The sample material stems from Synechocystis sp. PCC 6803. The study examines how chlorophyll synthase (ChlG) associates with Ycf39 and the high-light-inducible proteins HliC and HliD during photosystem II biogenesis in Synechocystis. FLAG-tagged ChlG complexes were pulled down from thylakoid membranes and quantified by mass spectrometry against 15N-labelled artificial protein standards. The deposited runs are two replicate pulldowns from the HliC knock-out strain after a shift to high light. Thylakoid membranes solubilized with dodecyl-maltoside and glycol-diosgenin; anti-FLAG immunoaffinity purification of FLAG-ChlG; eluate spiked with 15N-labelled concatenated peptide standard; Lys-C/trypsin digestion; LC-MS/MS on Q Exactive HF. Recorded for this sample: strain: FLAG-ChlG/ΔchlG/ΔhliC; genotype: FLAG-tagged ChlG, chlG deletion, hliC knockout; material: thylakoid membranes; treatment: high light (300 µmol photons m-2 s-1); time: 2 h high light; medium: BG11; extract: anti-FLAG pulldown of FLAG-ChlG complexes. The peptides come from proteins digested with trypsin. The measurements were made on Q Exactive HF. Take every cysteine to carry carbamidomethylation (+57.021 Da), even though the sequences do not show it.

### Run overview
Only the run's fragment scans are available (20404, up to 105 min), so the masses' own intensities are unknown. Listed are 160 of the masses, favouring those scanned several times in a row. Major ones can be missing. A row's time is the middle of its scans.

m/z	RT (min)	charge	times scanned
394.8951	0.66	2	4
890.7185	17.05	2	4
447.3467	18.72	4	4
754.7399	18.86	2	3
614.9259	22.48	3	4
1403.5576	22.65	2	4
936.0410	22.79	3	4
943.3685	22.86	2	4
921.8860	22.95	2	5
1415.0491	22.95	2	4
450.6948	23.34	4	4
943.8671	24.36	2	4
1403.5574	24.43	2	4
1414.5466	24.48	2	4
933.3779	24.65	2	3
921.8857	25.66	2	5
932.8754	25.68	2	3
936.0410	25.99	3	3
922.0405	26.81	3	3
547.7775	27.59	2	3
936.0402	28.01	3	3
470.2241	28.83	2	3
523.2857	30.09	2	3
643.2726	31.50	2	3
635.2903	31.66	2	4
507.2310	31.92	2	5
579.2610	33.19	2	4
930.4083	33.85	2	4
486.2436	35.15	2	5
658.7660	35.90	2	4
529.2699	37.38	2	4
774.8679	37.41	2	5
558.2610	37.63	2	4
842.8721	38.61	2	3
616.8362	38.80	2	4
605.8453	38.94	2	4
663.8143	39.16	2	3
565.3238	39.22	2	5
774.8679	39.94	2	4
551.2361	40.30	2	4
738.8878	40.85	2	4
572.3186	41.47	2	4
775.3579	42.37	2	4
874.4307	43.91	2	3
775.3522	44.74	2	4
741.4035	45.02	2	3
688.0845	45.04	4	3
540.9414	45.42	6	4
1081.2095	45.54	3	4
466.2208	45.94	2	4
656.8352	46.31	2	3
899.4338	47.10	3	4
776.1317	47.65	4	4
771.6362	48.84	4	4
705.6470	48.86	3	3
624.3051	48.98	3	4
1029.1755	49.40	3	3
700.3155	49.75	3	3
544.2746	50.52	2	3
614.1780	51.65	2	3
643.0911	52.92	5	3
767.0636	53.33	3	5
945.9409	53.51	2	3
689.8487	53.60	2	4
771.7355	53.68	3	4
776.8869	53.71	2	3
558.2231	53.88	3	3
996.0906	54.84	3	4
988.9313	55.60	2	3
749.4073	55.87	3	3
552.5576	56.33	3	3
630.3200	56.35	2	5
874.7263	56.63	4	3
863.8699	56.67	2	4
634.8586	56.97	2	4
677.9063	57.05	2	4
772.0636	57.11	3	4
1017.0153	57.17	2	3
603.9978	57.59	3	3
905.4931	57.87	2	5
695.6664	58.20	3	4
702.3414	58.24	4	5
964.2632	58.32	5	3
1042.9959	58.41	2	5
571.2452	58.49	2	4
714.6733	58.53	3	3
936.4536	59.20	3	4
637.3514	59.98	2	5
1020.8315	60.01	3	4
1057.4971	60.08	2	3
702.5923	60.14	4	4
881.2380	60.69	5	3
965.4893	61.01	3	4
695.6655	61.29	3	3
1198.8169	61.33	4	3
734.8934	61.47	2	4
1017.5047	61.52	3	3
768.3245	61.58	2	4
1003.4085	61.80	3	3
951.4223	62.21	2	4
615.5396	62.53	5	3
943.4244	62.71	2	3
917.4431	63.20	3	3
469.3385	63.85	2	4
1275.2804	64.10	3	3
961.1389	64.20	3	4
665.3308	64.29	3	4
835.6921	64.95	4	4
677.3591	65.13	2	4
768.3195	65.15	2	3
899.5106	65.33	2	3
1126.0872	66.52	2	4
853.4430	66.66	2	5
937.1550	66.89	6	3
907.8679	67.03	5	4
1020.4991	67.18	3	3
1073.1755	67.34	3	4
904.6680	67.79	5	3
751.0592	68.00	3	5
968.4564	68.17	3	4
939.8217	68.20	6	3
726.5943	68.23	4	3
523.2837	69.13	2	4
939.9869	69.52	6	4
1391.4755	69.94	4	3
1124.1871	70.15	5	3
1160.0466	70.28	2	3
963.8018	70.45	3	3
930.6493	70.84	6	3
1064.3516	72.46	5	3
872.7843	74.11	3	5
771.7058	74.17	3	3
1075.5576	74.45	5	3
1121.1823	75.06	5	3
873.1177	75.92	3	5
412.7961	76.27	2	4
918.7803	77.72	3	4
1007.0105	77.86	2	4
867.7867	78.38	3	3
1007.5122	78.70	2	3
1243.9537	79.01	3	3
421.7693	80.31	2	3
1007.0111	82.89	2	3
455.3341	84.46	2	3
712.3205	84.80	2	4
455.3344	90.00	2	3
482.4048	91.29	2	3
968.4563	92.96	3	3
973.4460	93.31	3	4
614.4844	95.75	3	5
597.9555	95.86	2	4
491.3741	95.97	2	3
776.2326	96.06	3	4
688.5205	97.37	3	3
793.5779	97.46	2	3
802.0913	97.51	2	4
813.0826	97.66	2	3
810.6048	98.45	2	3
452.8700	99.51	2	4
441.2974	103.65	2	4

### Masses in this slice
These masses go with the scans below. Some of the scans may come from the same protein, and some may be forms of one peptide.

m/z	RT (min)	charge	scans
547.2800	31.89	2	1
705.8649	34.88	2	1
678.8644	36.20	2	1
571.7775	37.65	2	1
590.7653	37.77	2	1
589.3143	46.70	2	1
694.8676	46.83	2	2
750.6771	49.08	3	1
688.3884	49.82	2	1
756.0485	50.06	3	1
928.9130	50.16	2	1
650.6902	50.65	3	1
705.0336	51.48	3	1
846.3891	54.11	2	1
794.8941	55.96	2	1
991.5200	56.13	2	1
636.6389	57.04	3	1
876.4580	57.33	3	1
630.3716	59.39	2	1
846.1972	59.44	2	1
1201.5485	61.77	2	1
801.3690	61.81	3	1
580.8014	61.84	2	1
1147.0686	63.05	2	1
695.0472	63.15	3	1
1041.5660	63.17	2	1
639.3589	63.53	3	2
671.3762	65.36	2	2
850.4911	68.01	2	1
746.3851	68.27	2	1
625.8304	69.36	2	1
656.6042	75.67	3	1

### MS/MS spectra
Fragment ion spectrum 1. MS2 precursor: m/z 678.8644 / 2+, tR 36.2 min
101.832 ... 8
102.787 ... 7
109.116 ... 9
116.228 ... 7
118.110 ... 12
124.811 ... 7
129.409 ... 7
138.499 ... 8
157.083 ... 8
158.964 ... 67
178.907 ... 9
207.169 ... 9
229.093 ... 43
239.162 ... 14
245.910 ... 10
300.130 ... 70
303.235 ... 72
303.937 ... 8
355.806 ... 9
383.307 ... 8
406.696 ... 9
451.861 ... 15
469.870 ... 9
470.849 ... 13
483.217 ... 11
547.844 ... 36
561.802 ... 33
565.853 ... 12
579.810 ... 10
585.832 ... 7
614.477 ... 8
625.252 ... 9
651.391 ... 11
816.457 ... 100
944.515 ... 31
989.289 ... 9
Fragment matches:
| m/z | ion |
|---|---|
| 816.457 | y8+ |
| 944.515 | y9+ +Q |
| 229.093 | b2+ +NN |
| 300.130 | b3+ +A |
ID: NNALQPTSGSLVR - 0.90
From: Chloroplast import-associated channel IAP75 (IAP75, P73472)

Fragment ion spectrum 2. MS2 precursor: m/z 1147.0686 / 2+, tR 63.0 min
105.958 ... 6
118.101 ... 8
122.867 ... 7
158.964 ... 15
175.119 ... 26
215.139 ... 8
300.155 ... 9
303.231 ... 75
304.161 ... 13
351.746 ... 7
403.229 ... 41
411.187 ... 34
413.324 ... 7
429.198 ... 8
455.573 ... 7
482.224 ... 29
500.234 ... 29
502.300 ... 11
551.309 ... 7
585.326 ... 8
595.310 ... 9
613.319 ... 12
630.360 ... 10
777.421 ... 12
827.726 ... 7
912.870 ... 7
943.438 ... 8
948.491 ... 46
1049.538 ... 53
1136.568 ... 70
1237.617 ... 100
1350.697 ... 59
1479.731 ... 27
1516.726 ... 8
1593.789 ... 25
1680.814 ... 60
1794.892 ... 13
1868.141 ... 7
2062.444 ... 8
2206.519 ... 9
Fragment matches:
| m/z | ion |
|---|---|
| 175.119 | y1+ +R |
| 304.161 | y2+ +E |
| 403.229 | y3+ +V |
| 502.300 | y4+ +V |
| 630.360 | y5+ +Q |
| 777.421 | y6+ +F |
| 948.491 | y8+ +GN |
| 1049.538 | y9+ +T |
| 1136.568 | y10+ +S |
| 1237.617 | y11+ +T |
| 1350.697 | y12+ +L |
| 1479.731 | y13+ +E |
| 1593.789 | y14+ +N |
| 1680.814 | y15+ +S |
| 429.198 | b4+ |
| 500.234 | b5+ +A |
| 613.319 | b6+ +L |
| 943.438 | b9+ +SNE |
| 1516.726 | b15+ |
| 411.187 | b4-H2O+ |
| 482.224 | b5-H2O+ |
| 595.310 | b6-H2O+ |
| 215.139 | a2+ |
| 585.326 | a6+ |
| 300.155 | internal LAD |
ID: ELADALSNELTSTGNFQVVER - 0.99
From: Sll1835 protein (sll1835, P73111)

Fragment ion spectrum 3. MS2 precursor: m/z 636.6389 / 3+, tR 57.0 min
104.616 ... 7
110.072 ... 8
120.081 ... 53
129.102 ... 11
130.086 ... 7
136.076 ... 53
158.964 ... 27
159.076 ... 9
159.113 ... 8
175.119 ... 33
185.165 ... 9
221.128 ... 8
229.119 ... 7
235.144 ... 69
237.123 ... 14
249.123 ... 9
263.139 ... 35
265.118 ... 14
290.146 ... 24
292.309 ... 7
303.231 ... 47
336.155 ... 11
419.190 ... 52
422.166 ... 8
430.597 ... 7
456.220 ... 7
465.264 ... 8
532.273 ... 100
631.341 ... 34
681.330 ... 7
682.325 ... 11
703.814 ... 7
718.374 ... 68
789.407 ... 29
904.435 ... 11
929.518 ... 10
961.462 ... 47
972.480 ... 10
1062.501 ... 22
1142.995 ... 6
Fragment matches:
| m/z | ion |
|---|---|
| 175.119 | y1+ +R |
| 290.146 | y2+ +D |
| 419.190 | y3+ +E |
| 532.273 | y4+ +L |
| 631.341 | y5+ +V |
| 718.374 | y6+ +S |
| 789.407 | y7+ +A |
| 904.435 | y8+ +D |
| 961.462 | y9+ +G |
| 1062.501 | y10+ +T |
| 263.139 | b2+ +YV |
| 682.325 | y13-H2O++ |
| 681.330 | b6-H2O+ |
| 235.144 | a2+ |
| 159.076 | internal TG |
| 221.128 | internal TF-CO |
| 237.123 | internal TY-CO |
| 249.123 | internal TF |
| 265.118 | internal TY |
| 336.155 | internal TYA |
| 120.081 | Imm-F |
| 136.076 | Imm-Y |
ID: YVTYATFTGDASVLEDR - 0.99
From: C-phycocyanin beta subunit (cpcB, Q54714)

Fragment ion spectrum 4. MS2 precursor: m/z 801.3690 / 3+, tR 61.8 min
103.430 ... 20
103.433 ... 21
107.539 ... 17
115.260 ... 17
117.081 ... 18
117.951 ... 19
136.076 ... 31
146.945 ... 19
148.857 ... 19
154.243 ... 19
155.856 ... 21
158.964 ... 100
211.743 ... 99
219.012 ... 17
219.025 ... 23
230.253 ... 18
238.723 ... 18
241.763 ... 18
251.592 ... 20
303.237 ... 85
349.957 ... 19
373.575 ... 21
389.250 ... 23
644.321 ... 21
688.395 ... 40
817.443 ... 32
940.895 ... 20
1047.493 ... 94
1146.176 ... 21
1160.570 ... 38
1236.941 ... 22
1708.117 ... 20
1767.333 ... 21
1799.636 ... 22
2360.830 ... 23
Fragment matches:
| m/z | ion |
|---|---|
| 389.250 | y3+ +ITR |
| 688.395 | y6+ +GEI |
| 817.443 | y7+ +E |
| 1047.493 | y9+ +DD |
| 1160.570 | y10+ +I |
| 136.076 | Imm-Y |
ID: ESTDDITGM[Oxidation]YLIDDEGEIITR - 0.90
From: Photosystem II reaction center Psb28 protein (psb28, Q55356)

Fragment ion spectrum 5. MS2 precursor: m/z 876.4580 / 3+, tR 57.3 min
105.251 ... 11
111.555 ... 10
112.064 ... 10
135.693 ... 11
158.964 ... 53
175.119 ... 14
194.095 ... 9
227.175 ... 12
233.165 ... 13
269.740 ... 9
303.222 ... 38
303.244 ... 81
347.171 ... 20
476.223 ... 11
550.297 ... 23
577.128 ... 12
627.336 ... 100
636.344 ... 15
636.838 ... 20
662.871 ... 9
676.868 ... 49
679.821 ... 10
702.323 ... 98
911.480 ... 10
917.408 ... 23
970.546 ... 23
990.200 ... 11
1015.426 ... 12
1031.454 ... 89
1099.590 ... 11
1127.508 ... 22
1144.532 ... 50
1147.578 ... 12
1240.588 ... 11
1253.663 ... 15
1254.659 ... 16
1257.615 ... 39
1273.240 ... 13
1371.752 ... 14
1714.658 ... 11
Fragment matches:
| m/z | ion |
|---|---|
| 175.119 | y1+ +R |
| 476.223 | y3+ +WD |
| 702.323 | y5+ +PE |
| 917.408 | y7+ +SQ |
| 1031.454 | y8+ +N |
| 1144.532 | y9+ +L |
| 1257.615 | y10+ +I |
| 970.546 | b9+ |
| 1099.590 | b10+ +E |
| 550.297 | b10++ |
| 636.344 | b12++ +AT |
| 1127.508 | y9-NH3+ |
| 1240.588 | y10-NH3+ |
| 1253.663 | b12-H2O+ |
| 1254.659 | b12-NH3+ |
| 627.336 | b12-H2O++ |
| 676.868 | b13-H2O++ |
| 233.165 | a2+ |
| 227.175 | internal IL |
ID: FINGRPTAIEATVILNSQPEWDR - 0.90
From: Photosystem II reaction center Psb28 protein (psb28, Q55356)

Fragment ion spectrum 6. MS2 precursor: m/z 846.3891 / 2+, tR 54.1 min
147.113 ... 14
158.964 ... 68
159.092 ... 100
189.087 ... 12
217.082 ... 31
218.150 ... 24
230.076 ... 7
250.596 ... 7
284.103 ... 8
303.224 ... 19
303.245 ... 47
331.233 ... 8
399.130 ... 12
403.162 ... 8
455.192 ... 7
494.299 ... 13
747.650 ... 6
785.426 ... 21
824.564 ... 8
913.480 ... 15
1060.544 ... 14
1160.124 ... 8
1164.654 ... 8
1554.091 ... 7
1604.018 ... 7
Fragment matches:
| m/z | ion |
|---|---|
| 147.113 | y1+ +K |
| 218.150 | y2+ +A |
| 331.233 | y3+ +I |
| 494.299 | y4+ +Y |
| 785.426 | y6+ +YQ |
| 913.480 | y7+ +Q |
| 1060.544 | y8+ +F |
| 217.082 | b2+ +SE |
| 403.162 | b3+ +W |
| 189.087 | a2+ |
| 230.076 | internal ND |
| 455.192 | internal YQY |
| 159.092 | Imm-W |
ID: SEWNDFQYQYIAK - 0.99
From: NAD(P)H-quinone oxidoreductase subunit H (ndhH, P27724)

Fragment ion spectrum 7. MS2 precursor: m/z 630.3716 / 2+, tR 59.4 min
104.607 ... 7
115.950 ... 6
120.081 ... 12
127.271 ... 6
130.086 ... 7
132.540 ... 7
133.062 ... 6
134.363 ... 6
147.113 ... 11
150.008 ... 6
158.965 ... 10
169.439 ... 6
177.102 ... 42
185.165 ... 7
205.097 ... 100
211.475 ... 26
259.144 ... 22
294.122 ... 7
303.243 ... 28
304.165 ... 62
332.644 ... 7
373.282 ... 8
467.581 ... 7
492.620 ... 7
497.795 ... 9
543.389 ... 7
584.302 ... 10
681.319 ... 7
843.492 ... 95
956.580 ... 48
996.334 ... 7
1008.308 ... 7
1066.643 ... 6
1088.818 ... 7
Fragment matches:
| m/z | ion |
|---|---|
| 147.113 | y1+ +K |
| 373.282 | y3+ +LL |
| 543.389 | y5+ +GI |
| 843.492 | y8+ +GQD |
| 956.580 | y9+ +L |
| 205.097 | b2+ +GF |
| 304.165 | b3+ +V |
| 130.086 | y1-NH3+ |
| 177.102 | a2+ |
| 120.081 | Imm-F |
ID: GFVLGQDGILLK - 0.99
From: Photosystem II assembly lipoprotein Ycf48 (ycf48, P73069)

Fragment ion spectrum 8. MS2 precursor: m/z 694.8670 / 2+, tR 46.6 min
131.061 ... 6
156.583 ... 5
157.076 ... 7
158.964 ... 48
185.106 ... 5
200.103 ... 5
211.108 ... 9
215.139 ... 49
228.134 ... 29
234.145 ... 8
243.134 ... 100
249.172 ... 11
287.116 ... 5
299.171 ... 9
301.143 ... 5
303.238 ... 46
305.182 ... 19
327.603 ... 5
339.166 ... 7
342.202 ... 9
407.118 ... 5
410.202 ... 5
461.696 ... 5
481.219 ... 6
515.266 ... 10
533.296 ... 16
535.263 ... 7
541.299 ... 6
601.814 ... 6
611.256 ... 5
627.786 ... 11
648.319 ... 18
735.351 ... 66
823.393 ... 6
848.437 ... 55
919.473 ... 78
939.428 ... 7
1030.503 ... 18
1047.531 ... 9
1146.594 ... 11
Fragment matches:
| m/z | ion |
|---|---|
| 234.145 | y2+ +SK |
| 305.182 | y3+ +A |
| 533.296 | y5+ +DI |
| 648.319 | y6+ +D |
| 735.351 | y7+ +S |
| 848.437 | y8+ +I |
| 919.473 | y9+ +A |
| 1047.531 | y10+ +Q |
| 1146.594 | y11+ +V |
| 243.134 | b2+ +LE |
| 342.202 | b3+ +V |
| 541.299 | b5+ +QA |
| 1030.503 | y10-NH3+ |
| 515.266 | y10-H2O++ |
| 215.139 | a2+ |
| 200.103 | internal QA |
| 228.134 | internal VQ |
| 299.171 | internal VQA |
ID: LEVQAISDDIASK - 0.99
From: Cytochrome b6 (petB, Q57038)

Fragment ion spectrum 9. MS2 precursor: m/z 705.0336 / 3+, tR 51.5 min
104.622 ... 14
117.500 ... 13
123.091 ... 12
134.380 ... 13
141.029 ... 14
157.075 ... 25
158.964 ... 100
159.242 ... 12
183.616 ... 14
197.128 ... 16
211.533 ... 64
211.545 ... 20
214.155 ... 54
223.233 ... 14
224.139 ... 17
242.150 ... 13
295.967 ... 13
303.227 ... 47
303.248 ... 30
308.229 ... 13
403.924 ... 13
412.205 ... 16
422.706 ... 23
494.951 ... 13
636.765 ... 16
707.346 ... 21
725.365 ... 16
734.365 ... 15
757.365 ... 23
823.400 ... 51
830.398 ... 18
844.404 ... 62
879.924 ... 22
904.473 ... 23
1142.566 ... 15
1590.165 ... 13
Fragment matches:
| m/z | ion |
|---|---|
| 707.346 | y5+ |
| 844.404 | y6+ +H |
| 422.706 | y6++ |
| 1142.566 | y9+ +NAI |
| 830.398 | y13++ |
| 879.924 | y14++ +V |
| 242.150 | b2+ +QI |
| 757.365 | y12-NH3++ |
| 224.139 | b2-H2O+ |
| 214.155 | a2+ |
ID: QIIVEQM[Oxidation]INAIHQEFQR - 0.90
From: Slr0909 protein (slr0909, Q55375)

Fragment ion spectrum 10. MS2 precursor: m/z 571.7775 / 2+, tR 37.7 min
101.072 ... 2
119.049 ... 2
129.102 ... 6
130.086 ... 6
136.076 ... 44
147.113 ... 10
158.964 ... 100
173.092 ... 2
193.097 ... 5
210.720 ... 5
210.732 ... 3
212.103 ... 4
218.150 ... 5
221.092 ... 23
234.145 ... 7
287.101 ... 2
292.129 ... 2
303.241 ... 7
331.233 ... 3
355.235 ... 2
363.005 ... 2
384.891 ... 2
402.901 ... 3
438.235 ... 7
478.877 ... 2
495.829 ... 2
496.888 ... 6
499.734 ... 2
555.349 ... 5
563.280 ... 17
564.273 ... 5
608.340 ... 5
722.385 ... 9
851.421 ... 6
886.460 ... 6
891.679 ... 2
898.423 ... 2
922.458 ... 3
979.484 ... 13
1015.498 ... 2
Fragment matches:
| m/z | ion |
|---|---|
| 147.113 | y1+ +K |
| 234.145 | y2+ +S |
| 438.235 | y4+ +GF |
| 608.340 | y6+ +GL |
| 722.385 | y7+ +N |
| 851.421 | y8+ +E |
| 922.458 | y9+ +A |
| 979.484 | y10+ +G |
| 221.092 | b2+ +YG |
| 292.129 | b3+ +A |
| 129.102 | y1-H2O+ |
| 130.086 | y1-NH3+ |
| 193.097 | a2+ |
| 136.076 | Imm-Y |
ID: YGAENGLGFSK - 0.99
From: Photosystem II reaction center Psb28 protein (psb28, Q55356)

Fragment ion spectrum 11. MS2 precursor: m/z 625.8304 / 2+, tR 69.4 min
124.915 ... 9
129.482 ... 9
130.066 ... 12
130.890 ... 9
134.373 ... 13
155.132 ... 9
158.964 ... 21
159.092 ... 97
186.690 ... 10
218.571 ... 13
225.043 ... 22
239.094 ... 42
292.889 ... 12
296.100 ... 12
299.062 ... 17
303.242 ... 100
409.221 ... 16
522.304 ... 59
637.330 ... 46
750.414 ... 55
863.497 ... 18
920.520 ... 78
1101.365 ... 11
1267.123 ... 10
Fragment matches:
| m/z | ion |
|---|---|
| 409.221 | y3+ +SFR |
| 522.304 | y4+ +L |
| 637.330 | y5+ +D |
| 750.414 | y6+ +L |
| 863.497 | y7+ +L |
| 920.520 | y8+ +G |
| 159.092 | Imm-W |
ID: GSWGLLDLSFR - 0.99
From: Photosystem II assembly lipoprotein Ycf48 (ycf48, P73069)

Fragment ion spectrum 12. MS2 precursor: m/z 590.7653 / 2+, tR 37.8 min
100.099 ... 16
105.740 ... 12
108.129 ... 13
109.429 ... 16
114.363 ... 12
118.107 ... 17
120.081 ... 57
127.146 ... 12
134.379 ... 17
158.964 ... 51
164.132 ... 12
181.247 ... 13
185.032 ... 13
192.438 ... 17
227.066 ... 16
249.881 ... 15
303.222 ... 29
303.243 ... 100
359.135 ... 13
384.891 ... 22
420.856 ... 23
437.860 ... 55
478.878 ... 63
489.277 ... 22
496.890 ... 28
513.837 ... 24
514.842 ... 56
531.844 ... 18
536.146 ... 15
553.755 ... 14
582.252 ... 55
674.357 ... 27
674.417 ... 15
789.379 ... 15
Fragment matches:
| m/z | ion |
|---|---|
| 489.277 | y4+ |
| 674.357 | y6+ +NA |
| 789.379 | y7+ +D |
| 227.066 | b2-H2O+ |
| 582.252 | precursor-NH3++ |
| 120.081 | Imm-F |
ID: EDFDNALNSR - 0.90
From: Prohibitin (phb, P72754)

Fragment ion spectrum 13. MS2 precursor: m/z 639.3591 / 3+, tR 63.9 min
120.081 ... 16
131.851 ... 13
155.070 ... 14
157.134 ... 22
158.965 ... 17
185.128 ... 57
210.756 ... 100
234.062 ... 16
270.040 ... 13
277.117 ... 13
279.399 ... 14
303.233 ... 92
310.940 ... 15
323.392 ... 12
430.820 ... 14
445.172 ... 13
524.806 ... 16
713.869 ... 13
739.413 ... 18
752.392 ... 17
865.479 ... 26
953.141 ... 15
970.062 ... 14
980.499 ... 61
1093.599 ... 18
Fragment matches: -
ID: unidentified

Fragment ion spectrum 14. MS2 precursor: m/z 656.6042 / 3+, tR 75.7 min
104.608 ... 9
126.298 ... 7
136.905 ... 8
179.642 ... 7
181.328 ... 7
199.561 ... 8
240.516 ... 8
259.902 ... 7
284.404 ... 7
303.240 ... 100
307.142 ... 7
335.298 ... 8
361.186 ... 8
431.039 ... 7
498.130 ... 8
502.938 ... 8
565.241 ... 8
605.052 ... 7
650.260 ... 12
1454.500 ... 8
Fragment matches: -
ID: no reliable match

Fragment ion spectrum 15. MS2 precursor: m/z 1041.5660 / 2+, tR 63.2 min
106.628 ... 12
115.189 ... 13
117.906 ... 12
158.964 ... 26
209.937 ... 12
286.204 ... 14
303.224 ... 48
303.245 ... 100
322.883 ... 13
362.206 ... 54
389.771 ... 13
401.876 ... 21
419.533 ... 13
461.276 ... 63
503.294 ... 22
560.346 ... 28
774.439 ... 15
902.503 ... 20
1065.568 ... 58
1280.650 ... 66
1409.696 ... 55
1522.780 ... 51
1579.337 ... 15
Fragment matches:
| m/z | ion |
|---|---|
| 503.294 | y5+ |
| 774.439 | y8+ +SAL |
| 902.503 | y9+ +Q |
| 1065.568 | y10+ +Y |
| 1280.650 | y12+ +SQ |
| 1409.696 | y13+ +E |
| 1522.780 | y14+ +L |
| 362.206 | b3+ +VVY |
| 461.276 | b4+ +V |
| 560.346 | b5+ +V |
ID: VVYVVLESQYQSALSAAVR - 0.99
From: magnesium chelatase (chlH, P73020)

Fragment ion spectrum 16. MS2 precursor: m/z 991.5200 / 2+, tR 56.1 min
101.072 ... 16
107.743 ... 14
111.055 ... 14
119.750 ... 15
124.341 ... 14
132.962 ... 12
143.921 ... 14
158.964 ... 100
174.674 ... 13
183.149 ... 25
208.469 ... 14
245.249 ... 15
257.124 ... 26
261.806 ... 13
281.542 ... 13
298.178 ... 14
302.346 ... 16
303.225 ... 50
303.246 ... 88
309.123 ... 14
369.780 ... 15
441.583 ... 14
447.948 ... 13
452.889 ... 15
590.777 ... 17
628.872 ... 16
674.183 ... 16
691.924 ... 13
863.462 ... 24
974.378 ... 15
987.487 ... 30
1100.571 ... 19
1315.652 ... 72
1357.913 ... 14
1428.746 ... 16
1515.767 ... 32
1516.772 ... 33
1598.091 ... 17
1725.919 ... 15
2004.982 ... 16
Fragment matches:
| m/z | ion |
|---|---|
| 987.487 | y9+ |
| 1100.571 | y10+ +L |
| 1315.652 | y12+ +SQ |
| 1428.746 | y13+ +L |
| 1515.767 | y14+ +S |
| 1725.919 | y16+ +PI |
| 863.462 | y16++ |
| 257.124 | b3+ +AGQ |
| 111.055 | b2-H2O+ |
| 101.072 | a2+ |
| 298.178 | internal PIS |
| 1516.772 | y14+ isotope |
ID: AGQPISLSQLENQGAELAR - 0.90
From: Photosystem I assembly protein Ycf4 (ycf4, P72705)

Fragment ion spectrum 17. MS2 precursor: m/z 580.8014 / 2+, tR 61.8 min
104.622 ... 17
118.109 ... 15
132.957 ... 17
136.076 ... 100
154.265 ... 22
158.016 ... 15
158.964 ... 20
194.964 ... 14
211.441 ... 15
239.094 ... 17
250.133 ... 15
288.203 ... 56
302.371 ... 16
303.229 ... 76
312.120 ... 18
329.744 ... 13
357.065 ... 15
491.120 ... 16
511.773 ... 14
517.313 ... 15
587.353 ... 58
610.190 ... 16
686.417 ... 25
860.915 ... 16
Fragment matches:
| m/z | ion |
|---|---|
| 288.203 | y2+ +LR |
| 587.353 | y5+ +AID |
| 686.417 | y6+ +V |
| 312.120 | b3+ +[Gln->pyro-Glu]-QEA |
| 136.076 | Imm-Y |
ID: [Gln->pyro-Glu]-QEAYVAIDLR - 0.90
From: Sll1835 protein (sll1835, P73111)

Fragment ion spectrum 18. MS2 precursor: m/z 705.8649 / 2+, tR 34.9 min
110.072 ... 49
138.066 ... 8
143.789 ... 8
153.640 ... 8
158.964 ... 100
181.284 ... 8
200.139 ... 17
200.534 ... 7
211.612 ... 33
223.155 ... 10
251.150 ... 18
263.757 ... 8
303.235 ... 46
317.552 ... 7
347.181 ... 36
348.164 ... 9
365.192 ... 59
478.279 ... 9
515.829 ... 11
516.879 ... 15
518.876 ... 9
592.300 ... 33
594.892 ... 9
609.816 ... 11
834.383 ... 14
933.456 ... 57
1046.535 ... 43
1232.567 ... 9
Fragment matches:
| m/z | ion |
|---|---|
| 834.383 | y7+ |
| 933.456 | y8+ +V |
| 1046.535 | y9+ +L |
| 592.300 | y10++ +H |
| 365.192 | b3+ +NLH |
| 478.279 | b4+ +L |
| 347.181 | b3-H2O+ |
| 348.164 | b3-NH3+ |
| 200.139 | a2+ |
| 223.155 | internal LH-CO |
| 251.150 | internal LH |
| 110.072 | Imm-H |
ID: NLHLVVDQTEDK - 0.90
From: Slr0909 protein (slr0909, Q55375)

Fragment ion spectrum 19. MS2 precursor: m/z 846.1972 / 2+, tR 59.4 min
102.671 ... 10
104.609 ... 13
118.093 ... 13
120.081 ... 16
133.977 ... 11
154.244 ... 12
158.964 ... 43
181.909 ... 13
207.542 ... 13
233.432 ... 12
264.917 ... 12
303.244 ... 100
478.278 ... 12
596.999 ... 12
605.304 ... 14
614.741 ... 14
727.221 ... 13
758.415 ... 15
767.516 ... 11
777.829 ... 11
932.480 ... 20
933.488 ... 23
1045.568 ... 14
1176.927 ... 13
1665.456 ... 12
Fragment matches: -
ID: none found

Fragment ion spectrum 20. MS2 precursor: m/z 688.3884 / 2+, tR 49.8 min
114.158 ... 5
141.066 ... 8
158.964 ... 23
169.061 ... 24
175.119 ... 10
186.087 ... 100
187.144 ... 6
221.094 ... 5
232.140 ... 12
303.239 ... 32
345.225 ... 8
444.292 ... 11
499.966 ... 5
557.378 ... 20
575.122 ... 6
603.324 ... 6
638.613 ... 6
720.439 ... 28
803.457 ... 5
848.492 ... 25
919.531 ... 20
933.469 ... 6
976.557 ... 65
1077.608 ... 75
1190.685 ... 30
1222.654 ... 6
Fragment matches:
| m/z | ion |
|---|---|
| 175.119 | y1+ +R |
| 232.140 | y2+ +G |
| 345.225 | y3+ +L |
| 444.292 | y4+ +V |
| 557.378 | y5+ +I |
| 720.439 | y6+ +Y |
| 848.492 | y7+ +Q |
| 919.531 | y8+ +A |
| 976.557 | y9+ +G |
| 1077.608 | y10+ +T |
| 1190.685 | y11+ +L |
| 186.087 | b2+ +GQ |
| 169.061 | b2-NH3+ |
ID: GQLTGAQYIVLGR - 0.99
From: Sll1835 protein (sll1835, P73111)

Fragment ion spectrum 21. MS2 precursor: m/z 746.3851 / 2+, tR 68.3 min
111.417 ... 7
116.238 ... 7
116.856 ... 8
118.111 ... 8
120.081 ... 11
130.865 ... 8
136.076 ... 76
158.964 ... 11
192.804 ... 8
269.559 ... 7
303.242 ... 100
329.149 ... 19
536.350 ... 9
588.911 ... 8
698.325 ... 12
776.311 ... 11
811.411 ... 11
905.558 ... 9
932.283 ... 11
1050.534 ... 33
Fragment matches:
| m/z | ion |
|---|---|
| 329.149 | y2+ +YF |
| 698.325 | b6+ |
| 811.411 | b7+ +L |
| 1050.534 | b10+ +PAA |
| 120.081 | Imm-F |
| 136.076 | Imm-Y |
ID: IANFDHLPAALYF - 0.90
From: Sll1530 protein (sll1530, P74357)

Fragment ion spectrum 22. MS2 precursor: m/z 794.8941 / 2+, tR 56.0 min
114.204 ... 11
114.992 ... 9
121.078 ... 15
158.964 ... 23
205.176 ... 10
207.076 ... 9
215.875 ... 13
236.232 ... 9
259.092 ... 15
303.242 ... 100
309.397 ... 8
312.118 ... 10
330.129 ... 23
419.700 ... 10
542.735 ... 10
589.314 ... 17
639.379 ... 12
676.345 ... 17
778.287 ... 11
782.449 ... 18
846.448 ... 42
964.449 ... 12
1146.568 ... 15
Fragment matches:
| m/z | ion |
|---|---|
| 589.314 | y5+ |
| 676.345 | y6+ +S |
| 846.448 | y8+ +GL |
| 1146.568 | y10+ +NW |
| 259.092 | b2+ +EE |
| 330.129 | b3+ +A |
| 782.449 | y8-CH4SO+ |
| 312.118 | b3-H2O+ |
ID: EEAINWGLSGPM[Oxidation]LR - 0.90
From: NAD(P)H-quinone oxidoreductase subunit H (ndhH, P27724)

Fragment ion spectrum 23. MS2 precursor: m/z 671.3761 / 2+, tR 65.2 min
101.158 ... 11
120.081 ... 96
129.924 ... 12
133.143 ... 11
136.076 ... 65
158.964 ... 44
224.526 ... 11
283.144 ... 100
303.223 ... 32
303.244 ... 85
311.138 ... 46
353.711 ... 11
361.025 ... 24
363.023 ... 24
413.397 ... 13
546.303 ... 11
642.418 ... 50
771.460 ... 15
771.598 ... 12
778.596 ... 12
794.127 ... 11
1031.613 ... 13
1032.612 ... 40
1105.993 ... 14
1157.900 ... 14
Fragment matches:
| m/z | ion |
|---|---|
| 642.418 | y6+ |
| 771.460 | y7+ +E |
| 1031.613 | y9+ +FL |
| 311.138 | b2+ +FY |
| 283.144 | a2+ |
| 120.081 | Imm-F |
| 136.076 | Imm-Y |
ID: FYFLEPTILAK - 0.90
From: Photosystem II reaction center Psb28 protein (psb28, Q55356)

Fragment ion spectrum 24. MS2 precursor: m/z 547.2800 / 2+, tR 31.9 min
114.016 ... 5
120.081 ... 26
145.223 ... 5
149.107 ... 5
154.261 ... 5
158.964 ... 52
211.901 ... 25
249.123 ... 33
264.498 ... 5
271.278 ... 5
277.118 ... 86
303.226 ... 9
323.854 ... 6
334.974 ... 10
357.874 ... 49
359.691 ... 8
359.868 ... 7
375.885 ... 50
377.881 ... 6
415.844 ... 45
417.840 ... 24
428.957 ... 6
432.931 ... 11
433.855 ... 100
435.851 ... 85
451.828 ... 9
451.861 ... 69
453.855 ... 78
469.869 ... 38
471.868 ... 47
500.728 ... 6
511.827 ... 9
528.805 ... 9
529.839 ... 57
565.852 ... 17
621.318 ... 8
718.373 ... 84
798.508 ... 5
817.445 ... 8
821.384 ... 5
Fragment matches:
| m/z | ion |
|---|---|
| 621.318 | y6+ |
| 718.373 | y7+ +P |
| 359.691 | y7++ |
| 817.445 | y8+ +V |
| 277.118 | b2+ +FE |
| 249.123 | a2+ |
| 120.081 | Imm-F |
ID: FEVPAQSSTK - 0.90
From: Prohibitin (phb, P72754)

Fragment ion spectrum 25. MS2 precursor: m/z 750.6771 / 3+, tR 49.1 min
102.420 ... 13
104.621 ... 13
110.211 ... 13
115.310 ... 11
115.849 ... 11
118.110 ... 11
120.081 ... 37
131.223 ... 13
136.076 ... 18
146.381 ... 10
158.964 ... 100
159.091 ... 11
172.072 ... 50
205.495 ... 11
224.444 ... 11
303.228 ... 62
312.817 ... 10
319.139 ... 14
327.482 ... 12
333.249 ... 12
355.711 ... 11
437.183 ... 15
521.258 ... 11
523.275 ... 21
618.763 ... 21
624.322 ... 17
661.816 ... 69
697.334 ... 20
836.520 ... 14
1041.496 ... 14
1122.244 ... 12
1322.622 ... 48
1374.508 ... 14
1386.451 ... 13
Fragment matches:
| m/z | ion |
|---|---|
| 523.275 | y4+ |
| 624.322 | y5+ +T |
| 1322.622 | y11+ |
| 661.816 | y11++ |
| 697.334 | y12++ +A |
| 172.072 | b2+ +GN |
| 319.139 | b3+ +F |
| 120.081 | Imm-F |
| 136.076 | Imm-Y |
| 159.091 | Imm-W |
ID: GNFYSTWAPGQTEWTPHNR via the M+1 peak - 0.90
From: Photosystem II assembly lipoprotein Ycf48 (ycf48, P73069)

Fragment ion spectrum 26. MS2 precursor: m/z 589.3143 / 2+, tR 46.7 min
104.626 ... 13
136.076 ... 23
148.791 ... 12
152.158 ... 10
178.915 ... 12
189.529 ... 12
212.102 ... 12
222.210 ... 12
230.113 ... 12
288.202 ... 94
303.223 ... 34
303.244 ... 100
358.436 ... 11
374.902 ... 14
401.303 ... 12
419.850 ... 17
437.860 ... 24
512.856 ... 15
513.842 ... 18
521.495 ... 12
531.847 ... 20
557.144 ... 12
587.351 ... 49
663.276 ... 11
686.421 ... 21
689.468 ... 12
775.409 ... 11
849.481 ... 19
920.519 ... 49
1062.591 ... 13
Compared with scan 17, the neutral mass is about 17.03 Da heavier. Recurring here: that scan's y2+, y5+ and y6+.
Fragment matches:
| m/z | ion |
|---|---|
| 288.202 | y2+ +LR |
| 587.351 | y5+ +AID |
| 686.421 | y6+ +V |
| 849.481 | y7+ +Y |
| 920.519 | y8+ +A |
| 775.409 | b7+ |
| 230.113 | a2+ |
| 136.076 | Imm-Y |
ID: QEAYVAIDLR - 0.99
From: Sll1835 protein (sll1835, P73111)

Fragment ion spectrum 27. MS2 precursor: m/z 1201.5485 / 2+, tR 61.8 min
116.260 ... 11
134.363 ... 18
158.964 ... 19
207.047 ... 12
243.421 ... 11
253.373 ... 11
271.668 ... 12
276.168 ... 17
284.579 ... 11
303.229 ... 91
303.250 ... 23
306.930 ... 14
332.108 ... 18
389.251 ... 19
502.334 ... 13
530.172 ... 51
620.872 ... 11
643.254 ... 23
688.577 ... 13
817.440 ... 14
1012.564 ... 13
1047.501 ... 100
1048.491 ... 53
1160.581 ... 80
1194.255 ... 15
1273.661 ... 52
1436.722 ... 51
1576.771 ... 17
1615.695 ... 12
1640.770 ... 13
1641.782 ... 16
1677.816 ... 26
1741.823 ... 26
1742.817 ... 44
The same neutral mass as scan 4, in a different charge state and at about the same time. Shared peaks include that scan's y3+, y7+, y9+ and y10+.
Fragment matches:
| m/z | ion |
|---|---|
| 276.168 | y2+ +TR |
| 389.251 | y3+ +I |
| 502.334 | y4+ +I |
| 817.440 | y7+ +EGE |
| 1047.501 | y9+ +DD |
| 1160.581 | y10+ +I |
| 1273.661 | y11+ +L |
| 1436.722 | y12+ +Y |
| 1640.770 | y14+ +GM[Oxidation] |
| 1741.823 | y15+ +T |
| 530.172 | b5-H2O+ |
| 643.254 | b6-H2O+ |
| 332.108 | internal TDD |
| 1641.782 | y14+ isotope |
| 1742.817 | y15+ isotope |
ID: ESTDDITGM[Oxidation]YLIDDEGEIITR - 0.99
From: Photosystem II reaction center Psb28 protein (psb28, Q55356)

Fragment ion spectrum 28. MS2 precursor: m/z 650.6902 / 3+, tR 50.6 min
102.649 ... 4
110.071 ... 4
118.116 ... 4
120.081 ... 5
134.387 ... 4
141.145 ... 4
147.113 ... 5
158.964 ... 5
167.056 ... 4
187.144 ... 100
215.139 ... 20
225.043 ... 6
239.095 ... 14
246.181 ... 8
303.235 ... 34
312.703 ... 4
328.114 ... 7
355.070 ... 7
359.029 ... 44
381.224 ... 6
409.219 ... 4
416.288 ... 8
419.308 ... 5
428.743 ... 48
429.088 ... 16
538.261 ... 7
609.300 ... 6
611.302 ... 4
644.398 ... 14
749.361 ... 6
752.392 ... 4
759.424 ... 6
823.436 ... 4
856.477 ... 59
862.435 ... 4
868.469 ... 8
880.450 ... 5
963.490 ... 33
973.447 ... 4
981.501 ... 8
Fragment matches:
| m/z | ion |
|---|---|
| 147.113 | y1+ +K |
| 246.181 | y2+ +V |
| 416.288 | y4+ +GL |
| 644.398 | y6+ +DI |
| 759.424 | y7+ +D |
| 856.477 | y8+ +P |
| 428.743 | y8++ |
| 868.469 | y17++ |
| 215.139 | b2+ +TI |
| 752.392 | b7+ |
| 823.436 | b8+ +A |
| 880.450 | b9+ +G |
| 981.501 | b10+ +T |
| 862.435 | b9-H2O+ |
| 963.490 | b10-H2O+ |
| 187.144 | a2+ |
| 328.114 | internal PDD |
| 409.219 | internal ASLH |
| 611.302 | internal PDDIGL |
| 110.071 | Imm-H |
ID: TIASLHEAGTLPDDIGLVK - 0.99
From: Slr0909 protein (slr0909, Q55375)

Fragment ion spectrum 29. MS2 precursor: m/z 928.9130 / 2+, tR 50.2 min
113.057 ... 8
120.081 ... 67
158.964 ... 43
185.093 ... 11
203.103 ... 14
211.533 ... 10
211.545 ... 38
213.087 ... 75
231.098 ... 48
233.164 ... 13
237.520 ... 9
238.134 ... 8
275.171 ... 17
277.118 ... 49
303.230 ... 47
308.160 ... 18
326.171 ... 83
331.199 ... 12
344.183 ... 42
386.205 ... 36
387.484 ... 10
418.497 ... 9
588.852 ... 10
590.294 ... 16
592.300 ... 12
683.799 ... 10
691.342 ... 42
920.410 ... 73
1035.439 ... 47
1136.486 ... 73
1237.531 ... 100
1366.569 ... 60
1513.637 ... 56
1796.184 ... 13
Fragment matches:
| m/z | ion |
|---|---|
| 275.171 | y2+ +QK |
| 590.294 | y4+ +WE |
| 691.342 | y5+ +T |
| 920.410 | y8+ +GGD |
| 1035.439 | y9+ +D |
| 1136.486 | y10+ +T |
| 1237.531 | y11+ +T |
| 1366.569 | y12+ +E |
| 1513.637 | y13+ +F |
| 231.098 | b2+ +ET |
| 344.183 | b3+ +I |
| 386.205 | y3-H2O+ |
| 213.087 | b2-H2O+ |
| 326.171 | b3-H2O+ |
| 203.103 | a2+ |
| 277.118 | internal FE |
| 120.081 | Imm-F |
ID: ETIFETTDGGDTWEQK - 0.99
From: Photosystem II assembly lipoprotein Ycf48 (ycf48, P73069)

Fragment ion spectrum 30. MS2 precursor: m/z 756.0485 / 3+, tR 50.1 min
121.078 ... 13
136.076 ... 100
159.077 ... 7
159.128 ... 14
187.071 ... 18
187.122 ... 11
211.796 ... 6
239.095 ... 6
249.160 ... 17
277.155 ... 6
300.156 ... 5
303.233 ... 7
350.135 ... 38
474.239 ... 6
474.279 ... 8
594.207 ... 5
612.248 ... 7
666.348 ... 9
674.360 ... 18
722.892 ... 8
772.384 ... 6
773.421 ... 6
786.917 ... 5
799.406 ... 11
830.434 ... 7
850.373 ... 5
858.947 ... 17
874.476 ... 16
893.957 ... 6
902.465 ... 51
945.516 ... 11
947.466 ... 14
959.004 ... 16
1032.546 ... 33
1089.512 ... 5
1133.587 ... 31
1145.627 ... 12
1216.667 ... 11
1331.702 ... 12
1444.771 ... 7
Fragment matches:
| m/z | ion |
|---|---|
| 474.279 | y4+ |
| 674.360 | y6+ +AE |
| 773.421 | y7+ +V |
| 874.476 | y8+ +T |
| 945.516 | y9+ +A |
| 1032.546 | y10+ +S |
| 1145.627 | y11+ +L |
| 1216.667 | y12+ +A |
| 1331.702 | y13+ +D |
| 666.348 | y13++ |
| 1444.771 | y14+ +L |
| 722.892 | y14++ |
| 786.917 | y15++ +Q |
| 830.434 | y16++ +S |
| 858.947 | y17++ +G |
| 902.465 | y18++ +S |
| 959.004 | y19++ +L |
| 187.071 | b2+ +GE |
| 350.135 | b3+ +Y |
| 893.957 | y18-NH3++ |
| 159.077 | a2+ |
| 249.160 | internal YL-CO |
| 277.155 | internal YL |
| 300.156 | internal LDA |
| 136.076 | Imm-Y |
ID: GEYLSGSQLDALSATVAEGNKR - 0.99
From: C-phycocyanin beta subunit (cpcB, Q54714)

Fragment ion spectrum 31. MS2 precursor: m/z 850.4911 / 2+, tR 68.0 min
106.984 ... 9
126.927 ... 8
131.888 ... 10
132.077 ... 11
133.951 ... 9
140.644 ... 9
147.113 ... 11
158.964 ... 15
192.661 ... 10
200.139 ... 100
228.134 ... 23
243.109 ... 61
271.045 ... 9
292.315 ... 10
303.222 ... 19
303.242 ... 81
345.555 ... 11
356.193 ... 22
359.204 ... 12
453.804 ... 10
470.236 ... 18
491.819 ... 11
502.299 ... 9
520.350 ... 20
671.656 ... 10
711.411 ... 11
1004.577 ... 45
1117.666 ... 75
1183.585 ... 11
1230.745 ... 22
Fragment matches:
| m/z | ion |
|---|---|
| 147.113 | y1+ +K |
| 520.350 | y4+ +FLI |
| 1004.577 | y8+ |
| 1117.666 | y9+ +L |
| 1230.745 | y10+ +I |
| 228.134 | b2+ +NI |
| 470.236 | b4+ +NQ |
| 200.139 | a2+ |
| 243.109 | internal NQ |
| 356.193 | internal INQ |
| 502.299 | internal QIFL |
ID: NINQILENQIFLIK - 0.90
From: Slr0909 protein (slr0909, Q55375)

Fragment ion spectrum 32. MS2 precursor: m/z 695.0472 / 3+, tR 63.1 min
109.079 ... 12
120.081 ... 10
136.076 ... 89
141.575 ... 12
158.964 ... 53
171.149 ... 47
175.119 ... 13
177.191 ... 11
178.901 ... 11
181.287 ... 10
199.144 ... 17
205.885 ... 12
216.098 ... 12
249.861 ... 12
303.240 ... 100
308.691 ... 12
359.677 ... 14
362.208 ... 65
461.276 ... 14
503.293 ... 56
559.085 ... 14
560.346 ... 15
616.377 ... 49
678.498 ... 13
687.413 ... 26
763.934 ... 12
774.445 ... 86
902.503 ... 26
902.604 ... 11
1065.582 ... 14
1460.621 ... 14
Fragment matches:
| m/z | ion |
|---|---|
| 175.119 | y1+ +R |
| 503.293 | y5+ |
| 616.377 | y6+ +L |
| 308.691 | y6++ |
| 687.413 | y7+ +A |
| 774.445 | y8+ +S |
| 902.503 | y9+ +Q |
| 199.144 | b2+ +VV |
| 362.208 | b3+ +Y |
| 461.276 | b4+ +V |
| 560.346 | b5+ +V |
| 171.149 | a2+ |
| 216.098 | internal SQ |
| 136.076 | Imm-Y |
ID: VVYVVLESQYQSALSAAVR via the M+1 peak - 0.99
From: magnesium chelatase (chlH, P73020)

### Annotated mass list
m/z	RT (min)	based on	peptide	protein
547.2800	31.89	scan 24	FEVPAQSSTK	phb
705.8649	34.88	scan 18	NLHLVVDQTEDK	Slr0909 protein (Q55375)
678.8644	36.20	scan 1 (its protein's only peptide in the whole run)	NNALQPTSGSLVR	IAP75 (rests on one peptide)
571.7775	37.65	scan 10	YGAENGLGFSK	psb28
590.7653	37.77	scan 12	EDFDNALNSR	phb
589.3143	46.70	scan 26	QEAYVAIDLR	Sll1835 protein (P73111)
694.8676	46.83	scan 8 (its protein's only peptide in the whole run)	LEVQAISDDIASK	petB (rests on one peptide)
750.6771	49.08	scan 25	GNFYSTWAPGQTEWTPHNR via the M+1 peak	ycf48
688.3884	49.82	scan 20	GQLTGAQYIVLGR	Sll1835 protein (P73111)
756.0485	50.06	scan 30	GEYLSGSQLDALSATVAEGNKR	cpcB
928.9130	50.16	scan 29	ETIFETTDGGDTWEQK	ycf48
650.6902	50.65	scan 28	TIASLHEAGTLPDDIGLVK	Slr0909 protein (Q55375)
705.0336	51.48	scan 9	QIIVEQM[Oxidation]INAIHQEFQR	Slr0909 protein (Q55375)
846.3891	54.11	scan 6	SEWNDFQYQYIAK	ndhH
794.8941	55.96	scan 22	EEAINWGLSGPM[Oxidation]LR	ndhH
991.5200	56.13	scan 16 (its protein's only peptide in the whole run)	AGQPISLSQLENQGAELAR	ycf4 (rests on one peptide)
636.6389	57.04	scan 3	YVTYATFTGDASVLEDR	cpcB
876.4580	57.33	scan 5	FINGRPTAIEATVILNSQPEWDR	psb28
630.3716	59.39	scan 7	GFVLGQDGILLK	ycf48
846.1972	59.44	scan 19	unlabelled	-
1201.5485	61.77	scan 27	ESTDDITGM[Oxidation]YLIDDEGEIITR	psb28
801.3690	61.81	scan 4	ESTDDITGM[Oxidation]YLIDDEGEIITR	psb28
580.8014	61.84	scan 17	[Gln->pyro-Glu]-QEAYVAIDLR	Sll1835 protein (P73111)
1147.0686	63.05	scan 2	ELADALSNELTSTGNFQVVER	Sll1835 protein (P73111)
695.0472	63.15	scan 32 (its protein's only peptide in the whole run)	VVYVVLESQYQSALSAAVR via the M+1 peak	chlH (rests on one peptide)
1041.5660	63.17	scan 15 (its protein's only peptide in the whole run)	VVYVVLESQYQSALSAAVR	chlH (rests on one peptide)
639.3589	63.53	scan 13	unlabelled	-
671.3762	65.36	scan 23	FYFLEPTILAK	psb28
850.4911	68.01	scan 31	NINQILENQIFLIK	Slr0909 protein (Q55375)
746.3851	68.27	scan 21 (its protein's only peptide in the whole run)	IANFDHLPAALYF	Sll1530 protein (P74357) (rests on one peptide)
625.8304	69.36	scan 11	GSWGLLDLSFR	ycf48
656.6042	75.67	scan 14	unlabelled	-

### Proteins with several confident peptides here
- Scans 2, 17, 20 and 26: 3 peptides of Sll1835 protein (sll1835, P73111). These scans cover residues 65-85, 112-124 and 159-168 of its 265 residues.
- Scans 3 and 30: 2 peptides of C-phycocyanin beta subunit (cpcB, Q54714). These scans cover residues 16-37 and 92-108 of its 172 residues.
- Scans 4, 5, 10, 23 and 27: 4 peptides of Photosystem II reaction center Psb28 protein (psb28, Q55356). These scans cover residues 33-64, 70-92 and 100-110 of its 112 residues.
- Scans 6 and 22: 2 peptides of NAD(P)H-quinone oxidoreductase subunit H (ndhH, P27724). These scans cover residues 213-226 and 302-314 of its 394 residues.
- Scans 7, 11, 25 and 29: 4 peptides of Photosystem II assembly lipoprotein Ycf48 (ycf48, P73069). These scans cover residues 70-85, 197-215, 262-272 and 320-331 of its 342 residues.
- Scans 9, 18, 28 and 31: 4 peptides of Slr0909 protein (slr0909, Q55375). These scans cover residues 57-70, 90-106, 276-287 and 319-337 of its 450 residues.
- Scans 12 and 24: 2 peptides of Prohibitin (phb, P72754). These scans cover residues 76-85 and 152-161 of its 282 residues.